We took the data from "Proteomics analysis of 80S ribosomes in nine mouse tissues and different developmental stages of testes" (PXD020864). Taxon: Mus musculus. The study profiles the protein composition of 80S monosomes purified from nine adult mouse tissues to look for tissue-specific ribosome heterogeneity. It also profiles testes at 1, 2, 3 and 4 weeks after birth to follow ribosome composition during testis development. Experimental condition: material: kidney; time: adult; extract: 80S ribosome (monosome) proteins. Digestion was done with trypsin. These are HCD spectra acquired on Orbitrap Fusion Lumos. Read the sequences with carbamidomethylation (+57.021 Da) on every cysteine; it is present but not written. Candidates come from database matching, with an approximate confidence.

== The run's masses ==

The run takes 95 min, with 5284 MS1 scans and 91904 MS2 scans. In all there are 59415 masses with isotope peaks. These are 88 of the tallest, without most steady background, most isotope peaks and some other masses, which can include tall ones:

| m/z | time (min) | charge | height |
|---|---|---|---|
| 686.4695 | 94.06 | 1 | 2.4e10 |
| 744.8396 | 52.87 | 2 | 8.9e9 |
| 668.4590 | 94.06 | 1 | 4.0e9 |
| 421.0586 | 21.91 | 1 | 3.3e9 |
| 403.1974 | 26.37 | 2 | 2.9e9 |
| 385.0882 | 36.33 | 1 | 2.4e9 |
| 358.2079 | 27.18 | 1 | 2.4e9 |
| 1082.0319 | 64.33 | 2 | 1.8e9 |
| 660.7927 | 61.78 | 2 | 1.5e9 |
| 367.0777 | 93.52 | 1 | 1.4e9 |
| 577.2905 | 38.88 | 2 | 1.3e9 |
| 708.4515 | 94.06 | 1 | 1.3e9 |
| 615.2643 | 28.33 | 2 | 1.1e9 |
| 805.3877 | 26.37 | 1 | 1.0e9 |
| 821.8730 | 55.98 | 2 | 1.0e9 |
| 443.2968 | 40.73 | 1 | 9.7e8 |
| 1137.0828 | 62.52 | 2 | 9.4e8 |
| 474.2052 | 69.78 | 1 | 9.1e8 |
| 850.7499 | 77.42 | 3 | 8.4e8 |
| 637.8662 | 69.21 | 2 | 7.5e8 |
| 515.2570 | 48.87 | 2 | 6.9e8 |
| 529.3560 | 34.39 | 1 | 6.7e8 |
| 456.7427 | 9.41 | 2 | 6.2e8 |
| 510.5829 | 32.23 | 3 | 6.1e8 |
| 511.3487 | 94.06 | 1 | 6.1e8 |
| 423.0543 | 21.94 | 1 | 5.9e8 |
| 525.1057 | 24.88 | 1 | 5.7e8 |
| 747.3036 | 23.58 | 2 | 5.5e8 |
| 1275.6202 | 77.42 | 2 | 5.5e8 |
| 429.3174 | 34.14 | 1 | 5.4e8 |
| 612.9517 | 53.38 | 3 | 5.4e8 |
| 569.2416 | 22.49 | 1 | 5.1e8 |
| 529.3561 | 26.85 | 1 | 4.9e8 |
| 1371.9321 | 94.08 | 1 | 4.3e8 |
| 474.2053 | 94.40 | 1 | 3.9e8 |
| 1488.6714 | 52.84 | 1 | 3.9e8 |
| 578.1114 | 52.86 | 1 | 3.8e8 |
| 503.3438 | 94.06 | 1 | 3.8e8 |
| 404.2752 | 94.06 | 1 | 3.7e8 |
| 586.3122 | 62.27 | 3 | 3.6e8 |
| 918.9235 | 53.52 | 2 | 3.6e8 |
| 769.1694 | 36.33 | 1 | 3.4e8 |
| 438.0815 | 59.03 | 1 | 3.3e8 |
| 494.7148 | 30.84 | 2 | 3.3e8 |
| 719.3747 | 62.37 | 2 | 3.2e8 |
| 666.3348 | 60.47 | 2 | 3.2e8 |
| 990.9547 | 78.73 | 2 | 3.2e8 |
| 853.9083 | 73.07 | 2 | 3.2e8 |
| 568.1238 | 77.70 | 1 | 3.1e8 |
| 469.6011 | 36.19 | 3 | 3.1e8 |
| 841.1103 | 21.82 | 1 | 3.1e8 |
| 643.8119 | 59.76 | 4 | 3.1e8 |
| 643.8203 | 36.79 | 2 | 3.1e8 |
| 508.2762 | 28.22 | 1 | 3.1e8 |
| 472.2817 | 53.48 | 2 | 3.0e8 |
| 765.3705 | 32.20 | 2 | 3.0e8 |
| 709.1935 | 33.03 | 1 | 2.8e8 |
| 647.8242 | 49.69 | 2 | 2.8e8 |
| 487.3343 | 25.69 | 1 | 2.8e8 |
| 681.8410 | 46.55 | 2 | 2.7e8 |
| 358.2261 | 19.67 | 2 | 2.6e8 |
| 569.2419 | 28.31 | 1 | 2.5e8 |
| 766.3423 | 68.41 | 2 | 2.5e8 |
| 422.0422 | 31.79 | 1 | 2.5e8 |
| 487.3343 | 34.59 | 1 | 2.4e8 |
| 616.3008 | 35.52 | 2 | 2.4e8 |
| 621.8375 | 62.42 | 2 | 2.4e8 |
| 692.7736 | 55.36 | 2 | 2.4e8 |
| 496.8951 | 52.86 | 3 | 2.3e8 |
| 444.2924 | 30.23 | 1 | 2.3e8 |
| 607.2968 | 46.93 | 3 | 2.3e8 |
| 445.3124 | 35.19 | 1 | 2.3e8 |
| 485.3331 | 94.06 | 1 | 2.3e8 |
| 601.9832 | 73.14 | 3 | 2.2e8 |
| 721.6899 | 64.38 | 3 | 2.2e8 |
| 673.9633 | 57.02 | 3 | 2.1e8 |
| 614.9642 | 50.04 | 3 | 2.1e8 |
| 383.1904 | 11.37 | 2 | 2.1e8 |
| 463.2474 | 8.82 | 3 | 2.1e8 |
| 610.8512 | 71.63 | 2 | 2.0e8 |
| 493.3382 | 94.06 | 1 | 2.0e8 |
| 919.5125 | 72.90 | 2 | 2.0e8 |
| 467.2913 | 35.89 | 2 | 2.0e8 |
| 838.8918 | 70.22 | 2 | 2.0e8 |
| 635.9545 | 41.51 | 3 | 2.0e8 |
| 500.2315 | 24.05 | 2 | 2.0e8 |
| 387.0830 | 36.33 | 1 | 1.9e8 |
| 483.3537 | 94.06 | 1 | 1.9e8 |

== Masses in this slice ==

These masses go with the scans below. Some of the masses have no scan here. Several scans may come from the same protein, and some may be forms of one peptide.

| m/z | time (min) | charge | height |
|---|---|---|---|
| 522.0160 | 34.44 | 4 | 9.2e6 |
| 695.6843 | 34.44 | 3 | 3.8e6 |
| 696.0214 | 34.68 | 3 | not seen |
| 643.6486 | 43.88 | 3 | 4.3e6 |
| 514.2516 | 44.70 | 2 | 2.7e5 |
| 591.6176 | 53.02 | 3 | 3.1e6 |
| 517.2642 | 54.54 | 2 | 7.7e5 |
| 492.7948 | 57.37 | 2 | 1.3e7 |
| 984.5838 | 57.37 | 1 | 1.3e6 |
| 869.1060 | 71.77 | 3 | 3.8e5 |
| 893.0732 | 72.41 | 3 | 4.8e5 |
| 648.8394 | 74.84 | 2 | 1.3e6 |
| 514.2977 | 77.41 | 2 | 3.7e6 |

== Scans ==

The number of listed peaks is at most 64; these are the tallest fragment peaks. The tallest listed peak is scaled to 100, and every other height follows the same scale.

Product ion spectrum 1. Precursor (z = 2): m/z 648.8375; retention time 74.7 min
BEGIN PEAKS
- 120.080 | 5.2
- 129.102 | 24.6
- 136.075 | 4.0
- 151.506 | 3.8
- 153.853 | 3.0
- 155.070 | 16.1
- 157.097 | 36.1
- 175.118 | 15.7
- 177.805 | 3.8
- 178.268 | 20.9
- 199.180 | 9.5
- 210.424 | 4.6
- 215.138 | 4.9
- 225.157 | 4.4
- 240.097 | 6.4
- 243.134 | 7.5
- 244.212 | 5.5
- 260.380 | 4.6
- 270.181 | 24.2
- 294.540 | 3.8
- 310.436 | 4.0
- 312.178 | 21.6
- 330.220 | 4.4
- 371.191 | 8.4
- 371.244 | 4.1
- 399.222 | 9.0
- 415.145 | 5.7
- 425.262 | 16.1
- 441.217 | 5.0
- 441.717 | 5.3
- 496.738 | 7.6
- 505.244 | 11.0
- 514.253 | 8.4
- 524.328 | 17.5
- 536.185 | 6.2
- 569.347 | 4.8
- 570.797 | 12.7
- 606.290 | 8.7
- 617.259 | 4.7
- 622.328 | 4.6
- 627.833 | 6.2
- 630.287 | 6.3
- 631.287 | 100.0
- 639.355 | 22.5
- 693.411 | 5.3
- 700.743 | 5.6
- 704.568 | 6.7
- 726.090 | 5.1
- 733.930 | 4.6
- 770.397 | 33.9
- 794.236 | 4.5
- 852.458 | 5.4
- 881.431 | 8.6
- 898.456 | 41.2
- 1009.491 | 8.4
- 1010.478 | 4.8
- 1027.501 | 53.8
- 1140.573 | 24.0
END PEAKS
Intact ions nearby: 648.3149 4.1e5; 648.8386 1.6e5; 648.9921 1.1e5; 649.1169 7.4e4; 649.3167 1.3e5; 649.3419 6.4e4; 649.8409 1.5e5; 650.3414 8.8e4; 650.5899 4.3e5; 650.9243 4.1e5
Proposed peptides: {"(+43.01)-ILEQMDVIHR": 0.85}
From: Dipeptidase 1 (Dpep1, P31428)
Peak labels:
m/z 129.102: a1
m/z 157.097: b1
m/z 175.118: y1
m/z 215.138: int LE-28
m/z 243.134: int LE
m/z 270.181: b2
m/z 312.178: y2
m/z 371.191: int LEQ
m/z 399.222: b3
m/z 425.262: y3
m/z 441.217: y7-17(2+)
m/z 441.717: y7-17(2+)+i
m/z 505.244: y8-18(2+)
m/z 514.253: y8(2+)
m/z 524.328: y4
m/z 570.797: y9(2+)
m/z 622.328: y5-17
m/z 639.355: y5
m/z 770.397: y6
m/z 881.431: y7-17
m/z 898.456: y7
m/z 1009.491: y8-18
m/z 1010.478: y8-17
m/z 1027.501: y8
m/z 1140.573: y9

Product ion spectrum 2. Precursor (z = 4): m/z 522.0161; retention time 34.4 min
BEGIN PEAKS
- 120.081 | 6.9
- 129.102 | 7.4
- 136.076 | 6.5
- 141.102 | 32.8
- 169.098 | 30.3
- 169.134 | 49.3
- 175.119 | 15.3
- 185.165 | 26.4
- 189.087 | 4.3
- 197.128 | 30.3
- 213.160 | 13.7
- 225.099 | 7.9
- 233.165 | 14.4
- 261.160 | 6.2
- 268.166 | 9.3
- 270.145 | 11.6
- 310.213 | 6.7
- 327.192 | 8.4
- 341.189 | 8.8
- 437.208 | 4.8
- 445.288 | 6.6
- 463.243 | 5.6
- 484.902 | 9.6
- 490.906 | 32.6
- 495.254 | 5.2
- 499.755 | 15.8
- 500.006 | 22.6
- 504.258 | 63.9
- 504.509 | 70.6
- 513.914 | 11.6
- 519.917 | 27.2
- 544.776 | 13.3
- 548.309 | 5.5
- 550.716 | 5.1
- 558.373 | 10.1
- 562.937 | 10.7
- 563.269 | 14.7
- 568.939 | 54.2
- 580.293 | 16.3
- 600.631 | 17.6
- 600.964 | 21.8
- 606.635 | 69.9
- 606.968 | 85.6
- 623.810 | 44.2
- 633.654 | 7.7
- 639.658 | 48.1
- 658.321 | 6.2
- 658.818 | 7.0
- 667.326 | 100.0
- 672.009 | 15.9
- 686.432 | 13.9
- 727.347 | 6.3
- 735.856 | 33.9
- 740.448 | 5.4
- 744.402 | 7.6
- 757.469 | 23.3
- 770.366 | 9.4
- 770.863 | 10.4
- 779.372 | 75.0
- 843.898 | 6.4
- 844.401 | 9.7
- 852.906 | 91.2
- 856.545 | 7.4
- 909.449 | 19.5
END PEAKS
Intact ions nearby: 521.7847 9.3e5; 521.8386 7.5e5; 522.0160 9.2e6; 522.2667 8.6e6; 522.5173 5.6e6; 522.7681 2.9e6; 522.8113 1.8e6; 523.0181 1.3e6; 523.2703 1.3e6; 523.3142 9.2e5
Proposed peptides: {"APVIFSHSSAYSLCPHRR": 0.99}
From: Dipeptidase 1 (Dpep1, P31428)
Peak labels:
m/z 120.081: imm. F
m/z 136.076: imm. Y
m/z 141.102: a2
m/z 169.098: b2
m/z 169.134: int PV-28
m/z 175.119: y1
m/z 185.165: int VI-28
m/z 197.128: int PV
m/z 213.160: int VI
m/z 225.099: int SH
m/z 233.165: int IF-28
m/z 261.160: int IF
m/z 268.166: b3
m/z 310.213: int PVI
m/z 463.243: y7(2+)
m/z 490.906: y12(3+)
m/z 504.258: y17(4+)
m/z 504.509: y17(4+)+i
m/z 519.917: y13(3+)
m/z 544.776: y8(2+)
m/z 548.309: y4-17
m/z 568.939: y14(3+)
m/z 580.293: y9(2+)
m/z 606.635: y15(3+)
m/z 606.968: y15(3+)+i
m/z 623.810: y10(2+)
m/z 639.658: y16(3+)
m/z 658.321: y11-18(2+)
m/z 658.818: y11-17(2+)
m/z 667.326: y11(2+)
m/z 672.009: y17(3+)
m/z 727.347: y12-17(2+)
m/z 735.856: y12(2+)
m/z 770.366: y13-18(2+)
m/z 770.863: y13-17(2+)
m/z 779.372: y13(2+)
m/z 843.898: y14-18(2+)
m/z 844.401: y14-18(2+)+i
m/z 852.906: y14(2+)
m/z 909.449: y15(2+)

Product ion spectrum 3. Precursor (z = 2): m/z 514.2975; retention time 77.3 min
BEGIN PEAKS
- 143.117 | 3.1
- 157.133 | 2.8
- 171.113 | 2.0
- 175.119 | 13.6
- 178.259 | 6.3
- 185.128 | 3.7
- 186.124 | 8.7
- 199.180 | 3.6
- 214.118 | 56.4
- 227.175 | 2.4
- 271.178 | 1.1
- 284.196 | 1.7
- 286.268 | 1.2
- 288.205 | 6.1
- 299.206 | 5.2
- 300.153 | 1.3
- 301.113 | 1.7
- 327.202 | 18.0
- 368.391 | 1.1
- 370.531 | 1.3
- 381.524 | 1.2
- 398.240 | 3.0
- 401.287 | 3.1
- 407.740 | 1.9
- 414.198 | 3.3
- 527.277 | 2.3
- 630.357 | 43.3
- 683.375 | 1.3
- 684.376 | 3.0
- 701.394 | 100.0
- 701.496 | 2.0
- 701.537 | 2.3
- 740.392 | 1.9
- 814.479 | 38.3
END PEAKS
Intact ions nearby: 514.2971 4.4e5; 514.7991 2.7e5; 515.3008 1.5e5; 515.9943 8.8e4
Proposed peptides: {"(+43.01)-GLLADNLIR": 0.85}
From: Dipeptidase 1 (Dpep1, P31428)
Peak labels:
m/z 157.133: int LA-28
m/z 175.119: y1
m/z 185.128: int LA
m/z 186.124: a2
m/z 199.180: int LL-28
m/z 214.118: b2
m/z 227.175: int LL
m/z 271.178: y2-17
m/z 288.205: y2
m/z 299.206: a3
m/z 300.153: int LAD
m/z 301.113: int ADN
m/z 327.202: b3
m/z 398.240: b4
m/z 401.287: y3
m/z 407.740: y7(2+)
m/z 414.198: int LADN
m/z 630.357: y5
m/z 701.394: y6
m/z 740.392: b7
m/z 814.479: y7

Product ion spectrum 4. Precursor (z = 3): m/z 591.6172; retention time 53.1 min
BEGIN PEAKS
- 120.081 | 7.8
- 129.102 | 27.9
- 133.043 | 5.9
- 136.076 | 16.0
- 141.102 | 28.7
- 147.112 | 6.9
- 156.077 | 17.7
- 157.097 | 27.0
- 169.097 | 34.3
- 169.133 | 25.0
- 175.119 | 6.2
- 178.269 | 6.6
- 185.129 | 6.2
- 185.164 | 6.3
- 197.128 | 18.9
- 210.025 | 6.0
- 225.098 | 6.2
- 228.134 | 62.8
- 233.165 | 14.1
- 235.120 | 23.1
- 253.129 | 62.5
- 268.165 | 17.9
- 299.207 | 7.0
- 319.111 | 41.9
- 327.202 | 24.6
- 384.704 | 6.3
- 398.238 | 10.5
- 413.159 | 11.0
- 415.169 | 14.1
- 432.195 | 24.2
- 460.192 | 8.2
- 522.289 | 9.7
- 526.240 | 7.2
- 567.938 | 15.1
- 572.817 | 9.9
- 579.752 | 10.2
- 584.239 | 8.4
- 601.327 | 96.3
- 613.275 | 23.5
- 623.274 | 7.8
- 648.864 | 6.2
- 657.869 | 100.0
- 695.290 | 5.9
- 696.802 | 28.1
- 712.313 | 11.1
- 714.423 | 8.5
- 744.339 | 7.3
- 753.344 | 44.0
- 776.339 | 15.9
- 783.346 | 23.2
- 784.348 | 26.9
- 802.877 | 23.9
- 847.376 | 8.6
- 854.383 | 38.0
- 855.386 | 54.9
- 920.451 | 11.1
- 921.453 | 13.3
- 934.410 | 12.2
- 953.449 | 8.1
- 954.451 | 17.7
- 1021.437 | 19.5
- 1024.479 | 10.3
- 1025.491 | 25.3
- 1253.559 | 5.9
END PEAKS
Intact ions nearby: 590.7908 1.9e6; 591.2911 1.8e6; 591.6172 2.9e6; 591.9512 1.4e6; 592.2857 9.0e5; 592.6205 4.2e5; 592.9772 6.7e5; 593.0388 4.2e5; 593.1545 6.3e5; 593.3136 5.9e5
Compared with scan 2, this peptide measures about 312.21 Da lighter. The peaks in common include that scan's b2 and b3. Moved by the same mass, divided by the ion's charge: scan 2's y12(2+) to 579.752 (y10(2+) here), y13(2+) to 623.274 (y11(2+) here), y14(2+) to 696.802 (y12(2+) here), y15(2+) to 753.344 (y13(2+) here), y17(3+) to 567.938 (y15(3+) here).
Proposed peptides: {"APVIFSHSSAYSLCPH": 0.99}
From: Dipeptidase 1 (Dpep1, P31428)
Peak labels:
m/z 120.081: imm. F
m/z 133.043: imm. C(cam)
m/z 136.076: imm. Y
m/z 141.102: a2
m/z 156.077: y1
m/z 169.097: b2
m/z 235.120: y2-18
m/z 253.129: y2
m/z 268.165: b3
m/z 413.159: y3
m/z 526.240: y4
m/z 567.938: y15(3+)
m/z 579.752: y10(2+)
m/z 613.275: y5
m/z 623.274: y11(2+)
m/z 696.802: y12(2+)
m/z 744.339: y13-18(2+)
m/z 753.344: y13(2+)
m/z 776.339: y6
m/z 802.877: y14(2+)
m/z 847.376: y7
m/z 934.410: y8
m/z 1021.437: y9

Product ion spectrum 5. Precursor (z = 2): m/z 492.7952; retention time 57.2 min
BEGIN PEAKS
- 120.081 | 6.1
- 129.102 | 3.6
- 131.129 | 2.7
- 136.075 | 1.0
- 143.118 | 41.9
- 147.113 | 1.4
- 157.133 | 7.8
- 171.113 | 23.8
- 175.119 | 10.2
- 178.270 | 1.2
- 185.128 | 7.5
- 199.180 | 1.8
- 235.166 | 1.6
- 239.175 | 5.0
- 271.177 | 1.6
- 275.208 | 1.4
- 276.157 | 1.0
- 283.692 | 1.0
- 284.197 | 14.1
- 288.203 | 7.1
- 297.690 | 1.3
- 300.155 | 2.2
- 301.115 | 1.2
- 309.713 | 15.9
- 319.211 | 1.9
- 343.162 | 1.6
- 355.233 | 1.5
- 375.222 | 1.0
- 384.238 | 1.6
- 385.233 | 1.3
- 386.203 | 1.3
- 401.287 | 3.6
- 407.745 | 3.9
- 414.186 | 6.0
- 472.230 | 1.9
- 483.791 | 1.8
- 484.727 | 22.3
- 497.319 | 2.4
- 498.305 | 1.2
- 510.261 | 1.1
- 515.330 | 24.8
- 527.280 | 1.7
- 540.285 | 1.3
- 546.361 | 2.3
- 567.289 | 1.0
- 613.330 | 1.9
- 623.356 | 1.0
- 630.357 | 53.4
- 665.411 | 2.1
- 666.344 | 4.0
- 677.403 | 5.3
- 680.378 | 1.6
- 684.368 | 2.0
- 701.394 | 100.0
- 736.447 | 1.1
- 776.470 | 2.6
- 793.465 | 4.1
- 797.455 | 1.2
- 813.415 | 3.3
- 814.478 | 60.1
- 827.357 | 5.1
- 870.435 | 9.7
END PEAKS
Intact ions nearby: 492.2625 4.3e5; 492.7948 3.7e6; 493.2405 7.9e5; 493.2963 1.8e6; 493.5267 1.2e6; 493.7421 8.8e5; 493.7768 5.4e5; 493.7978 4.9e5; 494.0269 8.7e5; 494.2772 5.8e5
Compared with scan 3, the neutral mass is about 43.00 Da lighter. Recurring here: scan 3's y1, y2, y3, y5, y6, y7 and y7(2+). Shifted by that mass: that scan's b2 to 171.113, b3 to 284.197, b4 to 355.233.
Proposed peptides: {"GLLADNLIR": 0.99}
From: Dipeptidase 1 (Dpep1, P31428)
Peak labels:
m/z 143.118: a2
m/z 157.133: int LA-28
m/z 171.113: b2
m/z 175.119: y1
m/z 185.128: int LA
m/z 271.177: y2-17
m/z 284.197: b3
m/z 288.203: y2
m/z 300.155: int LAD
m/z 301.115: int ADN
m/z 343.162: int DNL
m/z 355.233: b4
m/z 401.287: y3
m/z 407.745: y7(2+)
m/z 483.791: precursor-18(2+)
m/z 497.319: y4-18
m/z 498.305: y4-17
m/z 515.330: y4
m/z 613.330: y5-17
m/z 630.357: y5
m/z 684.368: y6-17
m/z 701.394: y6
m/z 797.455: y7-17
m/z 814.478: y7
Likely co-fragmented peptide: IGFGSFVEK (2+, m/z 492.26): y1 147.113, y2 276.157, y3 375.222, y6 666.344, y7 813.415, y8 870.435

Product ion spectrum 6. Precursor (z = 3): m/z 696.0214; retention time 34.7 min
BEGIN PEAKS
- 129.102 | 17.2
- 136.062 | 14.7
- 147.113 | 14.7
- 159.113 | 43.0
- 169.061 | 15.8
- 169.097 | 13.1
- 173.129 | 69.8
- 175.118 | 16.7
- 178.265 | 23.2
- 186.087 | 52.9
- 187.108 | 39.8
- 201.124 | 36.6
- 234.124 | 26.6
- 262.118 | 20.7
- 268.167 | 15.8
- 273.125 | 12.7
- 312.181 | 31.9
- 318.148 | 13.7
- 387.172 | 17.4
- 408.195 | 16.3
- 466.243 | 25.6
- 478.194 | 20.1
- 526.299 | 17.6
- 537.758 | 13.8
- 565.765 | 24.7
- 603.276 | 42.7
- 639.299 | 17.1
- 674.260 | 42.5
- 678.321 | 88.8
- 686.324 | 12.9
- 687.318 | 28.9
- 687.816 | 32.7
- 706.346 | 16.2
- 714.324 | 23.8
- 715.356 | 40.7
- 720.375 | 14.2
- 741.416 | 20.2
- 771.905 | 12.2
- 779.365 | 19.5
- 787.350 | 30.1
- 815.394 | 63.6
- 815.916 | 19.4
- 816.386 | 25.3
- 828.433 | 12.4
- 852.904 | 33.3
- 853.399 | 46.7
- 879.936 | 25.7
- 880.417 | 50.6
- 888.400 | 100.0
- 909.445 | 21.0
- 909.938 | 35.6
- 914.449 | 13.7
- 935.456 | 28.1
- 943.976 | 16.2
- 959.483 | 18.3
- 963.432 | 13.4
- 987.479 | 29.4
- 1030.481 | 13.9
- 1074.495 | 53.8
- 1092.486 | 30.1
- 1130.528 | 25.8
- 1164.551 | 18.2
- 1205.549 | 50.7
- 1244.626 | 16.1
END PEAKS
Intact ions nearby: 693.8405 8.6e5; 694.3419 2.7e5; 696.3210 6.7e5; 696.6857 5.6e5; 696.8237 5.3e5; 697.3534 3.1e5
Proposed peptides: {"APVIFSHSSAYSLCPHRR isolated at M+1": 0.85}
From: Dipeptidase 1 (Dpep1, P31428)
Peak labels:
m/z 169.097: b2
m/z 175.118: y1
m/z 268.167: b3
m/z 779.365: y13(2+)
m/z 852.904: y14(2+)
m/z 853.399: y14(2+)+i
m/z 909.445: y15(2+)

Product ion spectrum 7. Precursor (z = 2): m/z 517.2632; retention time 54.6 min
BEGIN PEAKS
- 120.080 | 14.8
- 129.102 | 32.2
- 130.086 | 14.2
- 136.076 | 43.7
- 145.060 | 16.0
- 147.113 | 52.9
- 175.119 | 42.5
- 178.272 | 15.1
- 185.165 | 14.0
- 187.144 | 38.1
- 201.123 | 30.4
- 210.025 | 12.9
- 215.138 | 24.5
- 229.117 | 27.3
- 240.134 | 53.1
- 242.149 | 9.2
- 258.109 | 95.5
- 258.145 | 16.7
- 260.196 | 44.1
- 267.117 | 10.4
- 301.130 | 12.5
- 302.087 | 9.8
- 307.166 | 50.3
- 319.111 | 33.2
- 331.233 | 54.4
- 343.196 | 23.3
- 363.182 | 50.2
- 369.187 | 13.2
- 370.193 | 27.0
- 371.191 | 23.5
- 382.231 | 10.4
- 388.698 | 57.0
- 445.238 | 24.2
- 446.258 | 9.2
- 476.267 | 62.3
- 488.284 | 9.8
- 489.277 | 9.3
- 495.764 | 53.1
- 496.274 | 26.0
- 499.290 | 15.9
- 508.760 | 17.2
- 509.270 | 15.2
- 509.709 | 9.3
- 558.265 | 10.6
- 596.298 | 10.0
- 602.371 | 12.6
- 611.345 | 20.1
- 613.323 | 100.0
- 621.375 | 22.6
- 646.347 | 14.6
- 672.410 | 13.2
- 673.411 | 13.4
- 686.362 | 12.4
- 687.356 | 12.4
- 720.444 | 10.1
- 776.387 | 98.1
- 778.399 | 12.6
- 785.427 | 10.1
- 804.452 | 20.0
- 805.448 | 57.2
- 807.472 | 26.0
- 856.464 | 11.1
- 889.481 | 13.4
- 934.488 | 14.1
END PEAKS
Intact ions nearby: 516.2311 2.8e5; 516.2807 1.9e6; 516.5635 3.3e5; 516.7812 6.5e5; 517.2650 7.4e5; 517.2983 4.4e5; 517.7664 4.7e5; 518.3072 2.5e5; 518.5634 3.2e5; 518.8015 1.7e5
Proposed peptides: {"(+43.01)-TLYHLGMR": 0.90}
From: Dipeptidase 1 (Dpep1, P31428)
Peak labels:
m/z 136.076: imm. Y
m/z 145.060: b1
m/z 175.119: y1
m/z 240.134: b2-18
m/z 258.145: b2
m/z 307.166: y5(2+)
m/z 363.182: y3
m/z 388.698: y6(2+)
m/z 445.238: y7(2+)
m/z 476.267: y4
m/z 508.760: precursor-17(2+)
m/z 558.265: b4
m/z 596.298: y5-17
m/z 613.323: y5
m/z 776.387: y6
m/z 889.481: y7

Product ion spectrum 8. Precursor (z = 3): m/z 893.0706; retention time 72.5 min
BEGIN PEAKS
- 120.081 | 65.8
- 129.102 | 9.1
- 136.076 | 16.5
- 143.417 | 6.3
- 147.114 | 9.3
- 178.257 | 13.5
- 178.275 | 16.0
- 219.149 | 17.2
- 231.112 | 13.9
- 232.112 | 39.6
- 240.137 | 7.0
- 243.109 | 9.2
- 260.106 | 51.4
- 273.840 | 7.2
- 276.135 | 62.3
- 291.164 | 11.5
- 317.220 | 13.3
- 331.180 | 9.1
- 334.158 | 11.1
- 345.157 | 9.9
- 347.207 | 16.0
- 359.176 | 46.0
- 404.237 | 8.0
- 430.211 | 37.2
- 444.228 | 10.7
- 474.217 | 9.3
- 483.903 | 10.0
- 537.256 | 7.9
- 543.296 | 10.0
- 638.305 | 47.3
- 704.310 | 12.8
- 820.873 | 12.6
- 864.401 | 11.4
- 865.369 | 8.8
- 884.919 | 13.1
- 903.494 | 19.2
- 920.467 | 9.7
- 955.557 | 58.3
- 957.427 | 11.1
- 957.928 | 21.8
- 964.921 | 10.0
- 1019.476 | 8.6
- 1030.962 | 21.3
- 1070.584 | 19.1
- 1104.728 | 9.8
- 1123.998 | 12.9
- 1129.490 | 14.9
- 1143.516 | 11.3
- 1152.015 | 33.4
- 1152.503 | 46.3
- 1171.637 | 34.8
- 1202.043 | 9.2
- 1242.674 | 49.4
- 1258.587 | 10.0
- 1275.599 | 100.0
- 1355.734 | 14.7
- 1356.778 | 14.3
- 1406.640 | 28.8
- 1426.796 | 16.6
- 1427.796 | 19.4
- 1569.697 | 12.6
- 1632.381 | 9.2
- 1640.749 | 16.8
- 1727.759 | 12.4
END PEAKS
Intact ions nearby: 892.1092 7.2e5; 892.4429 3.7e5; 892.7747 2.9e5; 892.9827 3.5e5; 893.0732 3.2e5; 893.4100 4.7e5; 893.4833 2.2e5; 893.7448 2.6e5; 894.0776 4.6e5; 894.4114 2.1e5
Proposed peptides: {"AGFVGGQFWSAYMPCDTQNKDAVK": 0.90}
From: Dipeptidase 1 (Dpep1, P31428)
Peak labels:
m/z 120.081: imm. F
m/z 129.102: y1-18
m/z 136.076: imm. Y
m/z 147.114: y1
m/z 243.109: int GGQ
m/z 276.135: b3
m/z 317.220: y3
m/z 345.157: int WSA
m/z 638.305: y11(2+)
m/z 820.873: y14(2+)
m/z 864.401: y15(2+)
m/z 903.494: y8
m/z 957.427: y16(2+)
m/z 957.928: y16(2+)+i
m/z 1019.476: b10-18
m/z 1030.962: y17(2+)
m/z 1143.516: y20-17(2+)
m/z 1152.015: y20(2+)
m/z 1258.587: y11-17
m/z 1275.599: y11
m/z 1406.640: y12
m/z 1569.697: y13
m/z 1640.749: y14
m/z 1727.759: y15
Likely co-fragmented peptide: CVVALATDPNILNLSGK (2+, m/z 892.98): b2 260.106, b3 359.176, b4 430.211, b5 543.296, y9 955.557, y10 1070.584, y11 1171.637, y12 1242.674, y14 1426.796

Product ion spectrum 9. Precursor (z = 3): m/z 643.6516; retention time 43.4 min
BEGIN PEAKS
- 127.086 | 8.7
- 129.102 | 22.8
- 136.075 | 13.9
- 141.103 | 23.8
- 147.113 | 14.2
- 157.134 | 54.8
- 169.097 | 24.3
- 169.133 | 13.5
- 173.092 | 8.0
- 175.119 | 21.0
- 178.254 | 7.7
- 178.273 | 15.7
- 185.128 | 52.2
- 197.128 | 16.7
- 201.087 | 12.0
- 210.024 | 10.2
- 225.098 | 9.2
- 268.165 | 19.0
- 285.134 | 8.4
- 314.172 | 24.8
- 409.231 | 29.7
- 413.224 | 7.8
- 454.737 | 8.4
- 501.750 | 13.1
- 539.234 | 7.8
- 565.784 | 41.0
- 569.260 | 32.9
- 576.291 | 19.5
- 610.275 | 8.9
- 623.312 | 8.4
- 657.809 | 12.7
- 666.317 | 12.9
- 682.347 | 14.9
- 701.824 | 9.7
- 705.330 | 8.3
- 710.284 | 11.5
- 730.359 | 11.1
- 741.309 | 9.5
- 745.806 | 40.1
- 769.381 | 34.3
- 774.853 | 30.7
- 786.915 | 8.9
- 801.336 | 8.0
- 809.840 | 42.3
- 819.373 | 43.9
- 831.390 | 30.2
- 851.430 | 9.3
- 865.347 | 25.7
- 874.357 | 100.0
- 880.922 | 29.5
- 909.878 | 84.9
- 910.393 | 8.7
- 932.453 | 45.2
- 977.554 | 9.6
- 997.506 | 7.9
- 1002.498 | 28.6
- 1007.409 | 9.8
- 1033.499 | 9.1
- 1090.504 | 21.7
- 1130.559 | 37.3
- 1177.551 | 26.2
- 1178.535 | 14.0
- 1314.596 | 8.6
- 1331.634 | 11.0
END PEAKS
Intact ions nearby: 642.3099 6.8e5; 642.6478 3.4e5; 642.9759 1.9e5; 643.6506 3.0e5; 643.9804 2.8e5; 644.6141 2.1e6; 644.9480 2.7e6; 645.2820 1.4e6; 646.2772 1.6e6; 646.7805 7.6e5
Compared with scan 2, the neutral mass is about 156.10 Da lighter. The peaks in common include scan 2's b2, b3 and y1. Shifted by that mass, divided by the ion's charge: scan 2's y12(2+) to 657.809 (y11(2+) here), y14(2+) to 774.853 (y13(2+) here), y15(2+) to 831.390 (y14(2+) here).
Proposed peptides: {"APVIFSHSSAYSLCPHR": 0.99}
From: Dipeptidase 1 (Dpep1, P31428)
Peak labels:
m/z 136.075: imm. Y
m/z 141.103: a2
m/z 169.097: b2
m/z 175.119: y1
m/z 268.165: b3
m/z 285.134: y4(2+)
m/z 409.231: y3
m/z 454.737: b9-18(2+)
m/z 569.260: y4
m/z 657.809: y11(2+)
m/z 682.347: y5
m/z 769.381: y6
m/z 774.853: y13(2+)
m/z 831.390: y14(2+)
m/z 880.922: y15(2+)
m/z 932.453: y7
m/z 997.506: b10
m/z 1090.504: y9
m/z 1177.551: y10
m/z 1314.596: y11

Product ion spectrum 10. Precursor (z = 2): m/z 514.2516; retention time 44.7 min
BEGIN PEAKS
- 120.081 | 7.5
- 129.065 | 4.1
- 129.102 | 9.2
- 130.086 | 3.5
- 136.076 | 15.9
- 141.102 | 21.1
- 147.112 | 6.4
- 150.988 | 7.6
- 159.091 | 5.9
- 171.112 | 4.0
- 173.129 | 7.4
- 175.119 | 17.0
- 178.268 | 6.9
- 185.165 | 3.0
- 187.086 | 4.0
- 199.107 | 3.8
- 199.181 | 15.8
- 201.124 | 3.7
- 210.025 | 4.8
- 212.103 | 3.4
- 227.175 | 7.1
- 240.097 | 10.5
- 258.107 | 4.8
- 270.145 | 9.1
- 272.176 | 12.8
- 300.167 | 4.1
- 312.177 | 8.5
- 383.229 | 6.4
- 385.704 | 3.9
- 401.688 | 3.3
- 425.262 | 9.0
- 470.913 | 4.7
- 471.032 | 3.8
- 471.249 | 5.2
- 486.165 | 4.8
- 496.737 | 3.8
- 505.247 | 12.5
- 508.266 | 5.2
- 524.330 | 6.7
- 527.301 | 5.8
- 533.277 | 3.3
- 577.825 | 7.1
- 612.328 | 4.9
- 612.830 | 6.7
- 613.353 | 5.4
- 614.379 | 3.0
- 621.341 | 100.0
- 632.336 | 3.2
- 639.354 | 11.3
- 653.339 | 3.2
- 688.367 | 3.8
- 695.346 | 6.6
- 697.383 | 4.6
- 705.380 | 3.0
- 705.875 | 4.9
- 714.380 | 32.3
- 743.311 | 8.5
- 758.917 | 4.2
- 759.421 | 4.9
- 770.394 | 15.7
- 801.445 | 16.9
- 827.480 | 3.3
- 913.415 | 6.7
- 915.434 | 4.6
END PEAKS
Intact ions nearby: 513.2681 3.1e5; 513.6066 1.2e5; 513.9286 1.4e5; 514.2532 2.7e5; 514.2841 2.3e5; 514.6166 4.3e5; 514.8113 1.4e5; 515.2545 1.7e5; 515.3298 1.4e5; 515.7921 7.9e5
Compared with scan 1, the neutral mass is about 269.17 Da lighter. The peaks in common include that scan's y1, y2, y3, y4, y5 and y6.
Proposed peptides: {"EQMDVIHR": 0.99}
From: Dipeptidase 1 (Dpep1, P31428)
Peak labels:
m/z 175.119: y1
m/z 240.097: b2-18
m/z 258.107: b2
m/z 312.177: y2
m/z 385.704: y6(2+)
m/z 425.262: y3
m/z 486.165: b4-18
m/z 505.247: precursor-18(2+)
m/z 524.330: y4
m/z 621.341: y5-18
m/z 639.354: y5
m/z 770.394: y6

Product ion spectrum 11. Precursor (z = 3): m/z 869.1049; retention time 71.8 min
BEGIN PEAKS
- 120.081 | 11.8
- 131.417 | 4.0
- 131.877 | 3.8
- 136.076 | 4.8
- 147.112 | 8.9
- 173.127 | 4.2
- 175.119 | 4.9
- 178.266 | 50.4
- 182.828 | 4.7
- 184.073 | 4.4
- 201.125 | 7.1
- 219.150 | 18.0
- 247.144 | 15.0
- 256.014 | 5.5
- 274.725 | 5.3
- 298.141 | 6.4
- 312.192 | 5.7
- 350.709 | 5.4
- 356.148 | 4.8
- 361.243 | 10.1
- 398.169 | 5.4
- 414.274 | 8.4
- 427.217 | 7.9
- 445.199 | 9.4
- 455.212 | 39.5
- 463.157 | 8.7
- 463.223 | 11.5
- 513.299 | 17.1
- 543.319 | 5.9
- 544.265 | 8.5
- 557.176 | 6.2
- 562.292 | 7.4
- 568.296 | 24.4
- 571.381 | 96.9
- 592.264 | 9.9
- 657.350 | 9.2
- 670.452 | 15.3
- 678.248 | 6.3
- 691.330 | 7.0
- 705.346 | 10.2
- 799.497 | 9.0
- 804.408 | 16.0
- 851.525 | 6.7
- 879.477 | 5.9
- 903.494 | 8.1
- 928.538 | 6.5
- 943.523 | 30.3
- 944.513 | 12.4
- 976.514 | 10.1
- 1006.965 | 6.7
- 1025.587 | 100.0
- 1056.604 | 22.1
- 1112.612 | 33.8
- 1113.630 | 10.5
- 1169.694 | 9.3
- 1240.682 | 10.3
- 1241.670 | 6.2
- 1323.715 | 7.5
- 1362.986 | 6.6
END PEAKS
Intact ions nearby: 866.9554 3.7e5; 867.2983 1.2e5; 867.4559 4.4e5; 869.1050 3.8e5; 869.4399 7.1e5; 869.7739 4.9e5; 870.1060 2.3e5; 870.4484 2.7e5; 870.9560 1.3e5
Proposed peptides: {"VFSEVELVSNNM(+15.99)QSPEEVPITLK": 0.99}
From: Dipeptidase 1 (Dpep1, P31428)
Peak labels:
m/z 120.081: imm. F
m/z 147.112: y1
m/z 219.150: a2
m/z 247.144: b2
m/z 312.192: int PIT
m/z 356.148: int PEE
m/z 361.243: y3
m/z 455.212: int PEEV
m/z 463.223: b4
m/z 513.299: y9(2+)
m/z 562.292: b5
m/z 571.381: y5
m/z 670.452: y6
m/z 691.330: b6
m/z 799.497: y7
m/z 804.408: b7
m/z 903.494: b8
m/z 928.538: y8
m/z 1025.587: y9
m/z 1112.612: y10
m/z 1240.682: y11
m/z 1323.715: y12-64

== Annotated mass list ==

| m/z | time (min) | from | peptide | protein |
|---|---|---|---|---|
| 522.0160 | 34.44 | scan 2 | APVIFSHSSAYSLCPHRR | Dpep1 |
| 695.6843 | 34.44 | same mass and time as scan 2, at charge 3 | APVIFSHSSAYSLCPHRR | Dpep1 |
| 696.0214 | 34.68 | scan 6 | APVIFSHSSAYSLCPHRR isolated at M+1 | Dpep1 |
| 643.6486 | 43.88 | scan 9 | APVIFSHSSAYSLCPHR | Dpep1 |
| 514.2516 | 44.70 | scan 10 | EQMDVIHR | Dpep1 |
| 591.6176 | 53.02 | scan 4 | APVIFSHSSAYSLCPH | Dpep1 |
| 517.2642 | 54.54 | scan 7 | (+43.01)-TLYHLGMR | Dpep1 |
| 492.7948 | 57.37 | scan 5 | GLLADNLIR | Dpep1 |
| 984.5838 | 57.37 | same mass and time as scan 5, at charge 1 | GLLADNLIR | Dpep1 |
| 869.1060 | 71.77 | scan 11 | VFSEVELVSNNM(+15.99)QSPEEVPITLK | Dpep1 |
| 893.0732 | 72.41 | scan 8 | AGFVGGQFWSAYMPCDTQNKDAVK | Dpep1 |
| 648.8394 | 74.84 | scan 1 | (+43.01)-ILEQMDVIHR | Dpep1 |
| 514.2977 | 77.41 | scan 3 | (+43.01)-GLLADNLIR | Dpep1 |

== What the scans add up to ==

- Scans 1, 2, 3, 4, 5, 6, 7, 8, 9, 10 and 11: 9 peptides of Dipeptidase 1 (Dpep1, P31428). These scans cover residues 73-96, 98-107, 155-162, 229-246 and 340-371 of its 410 residues.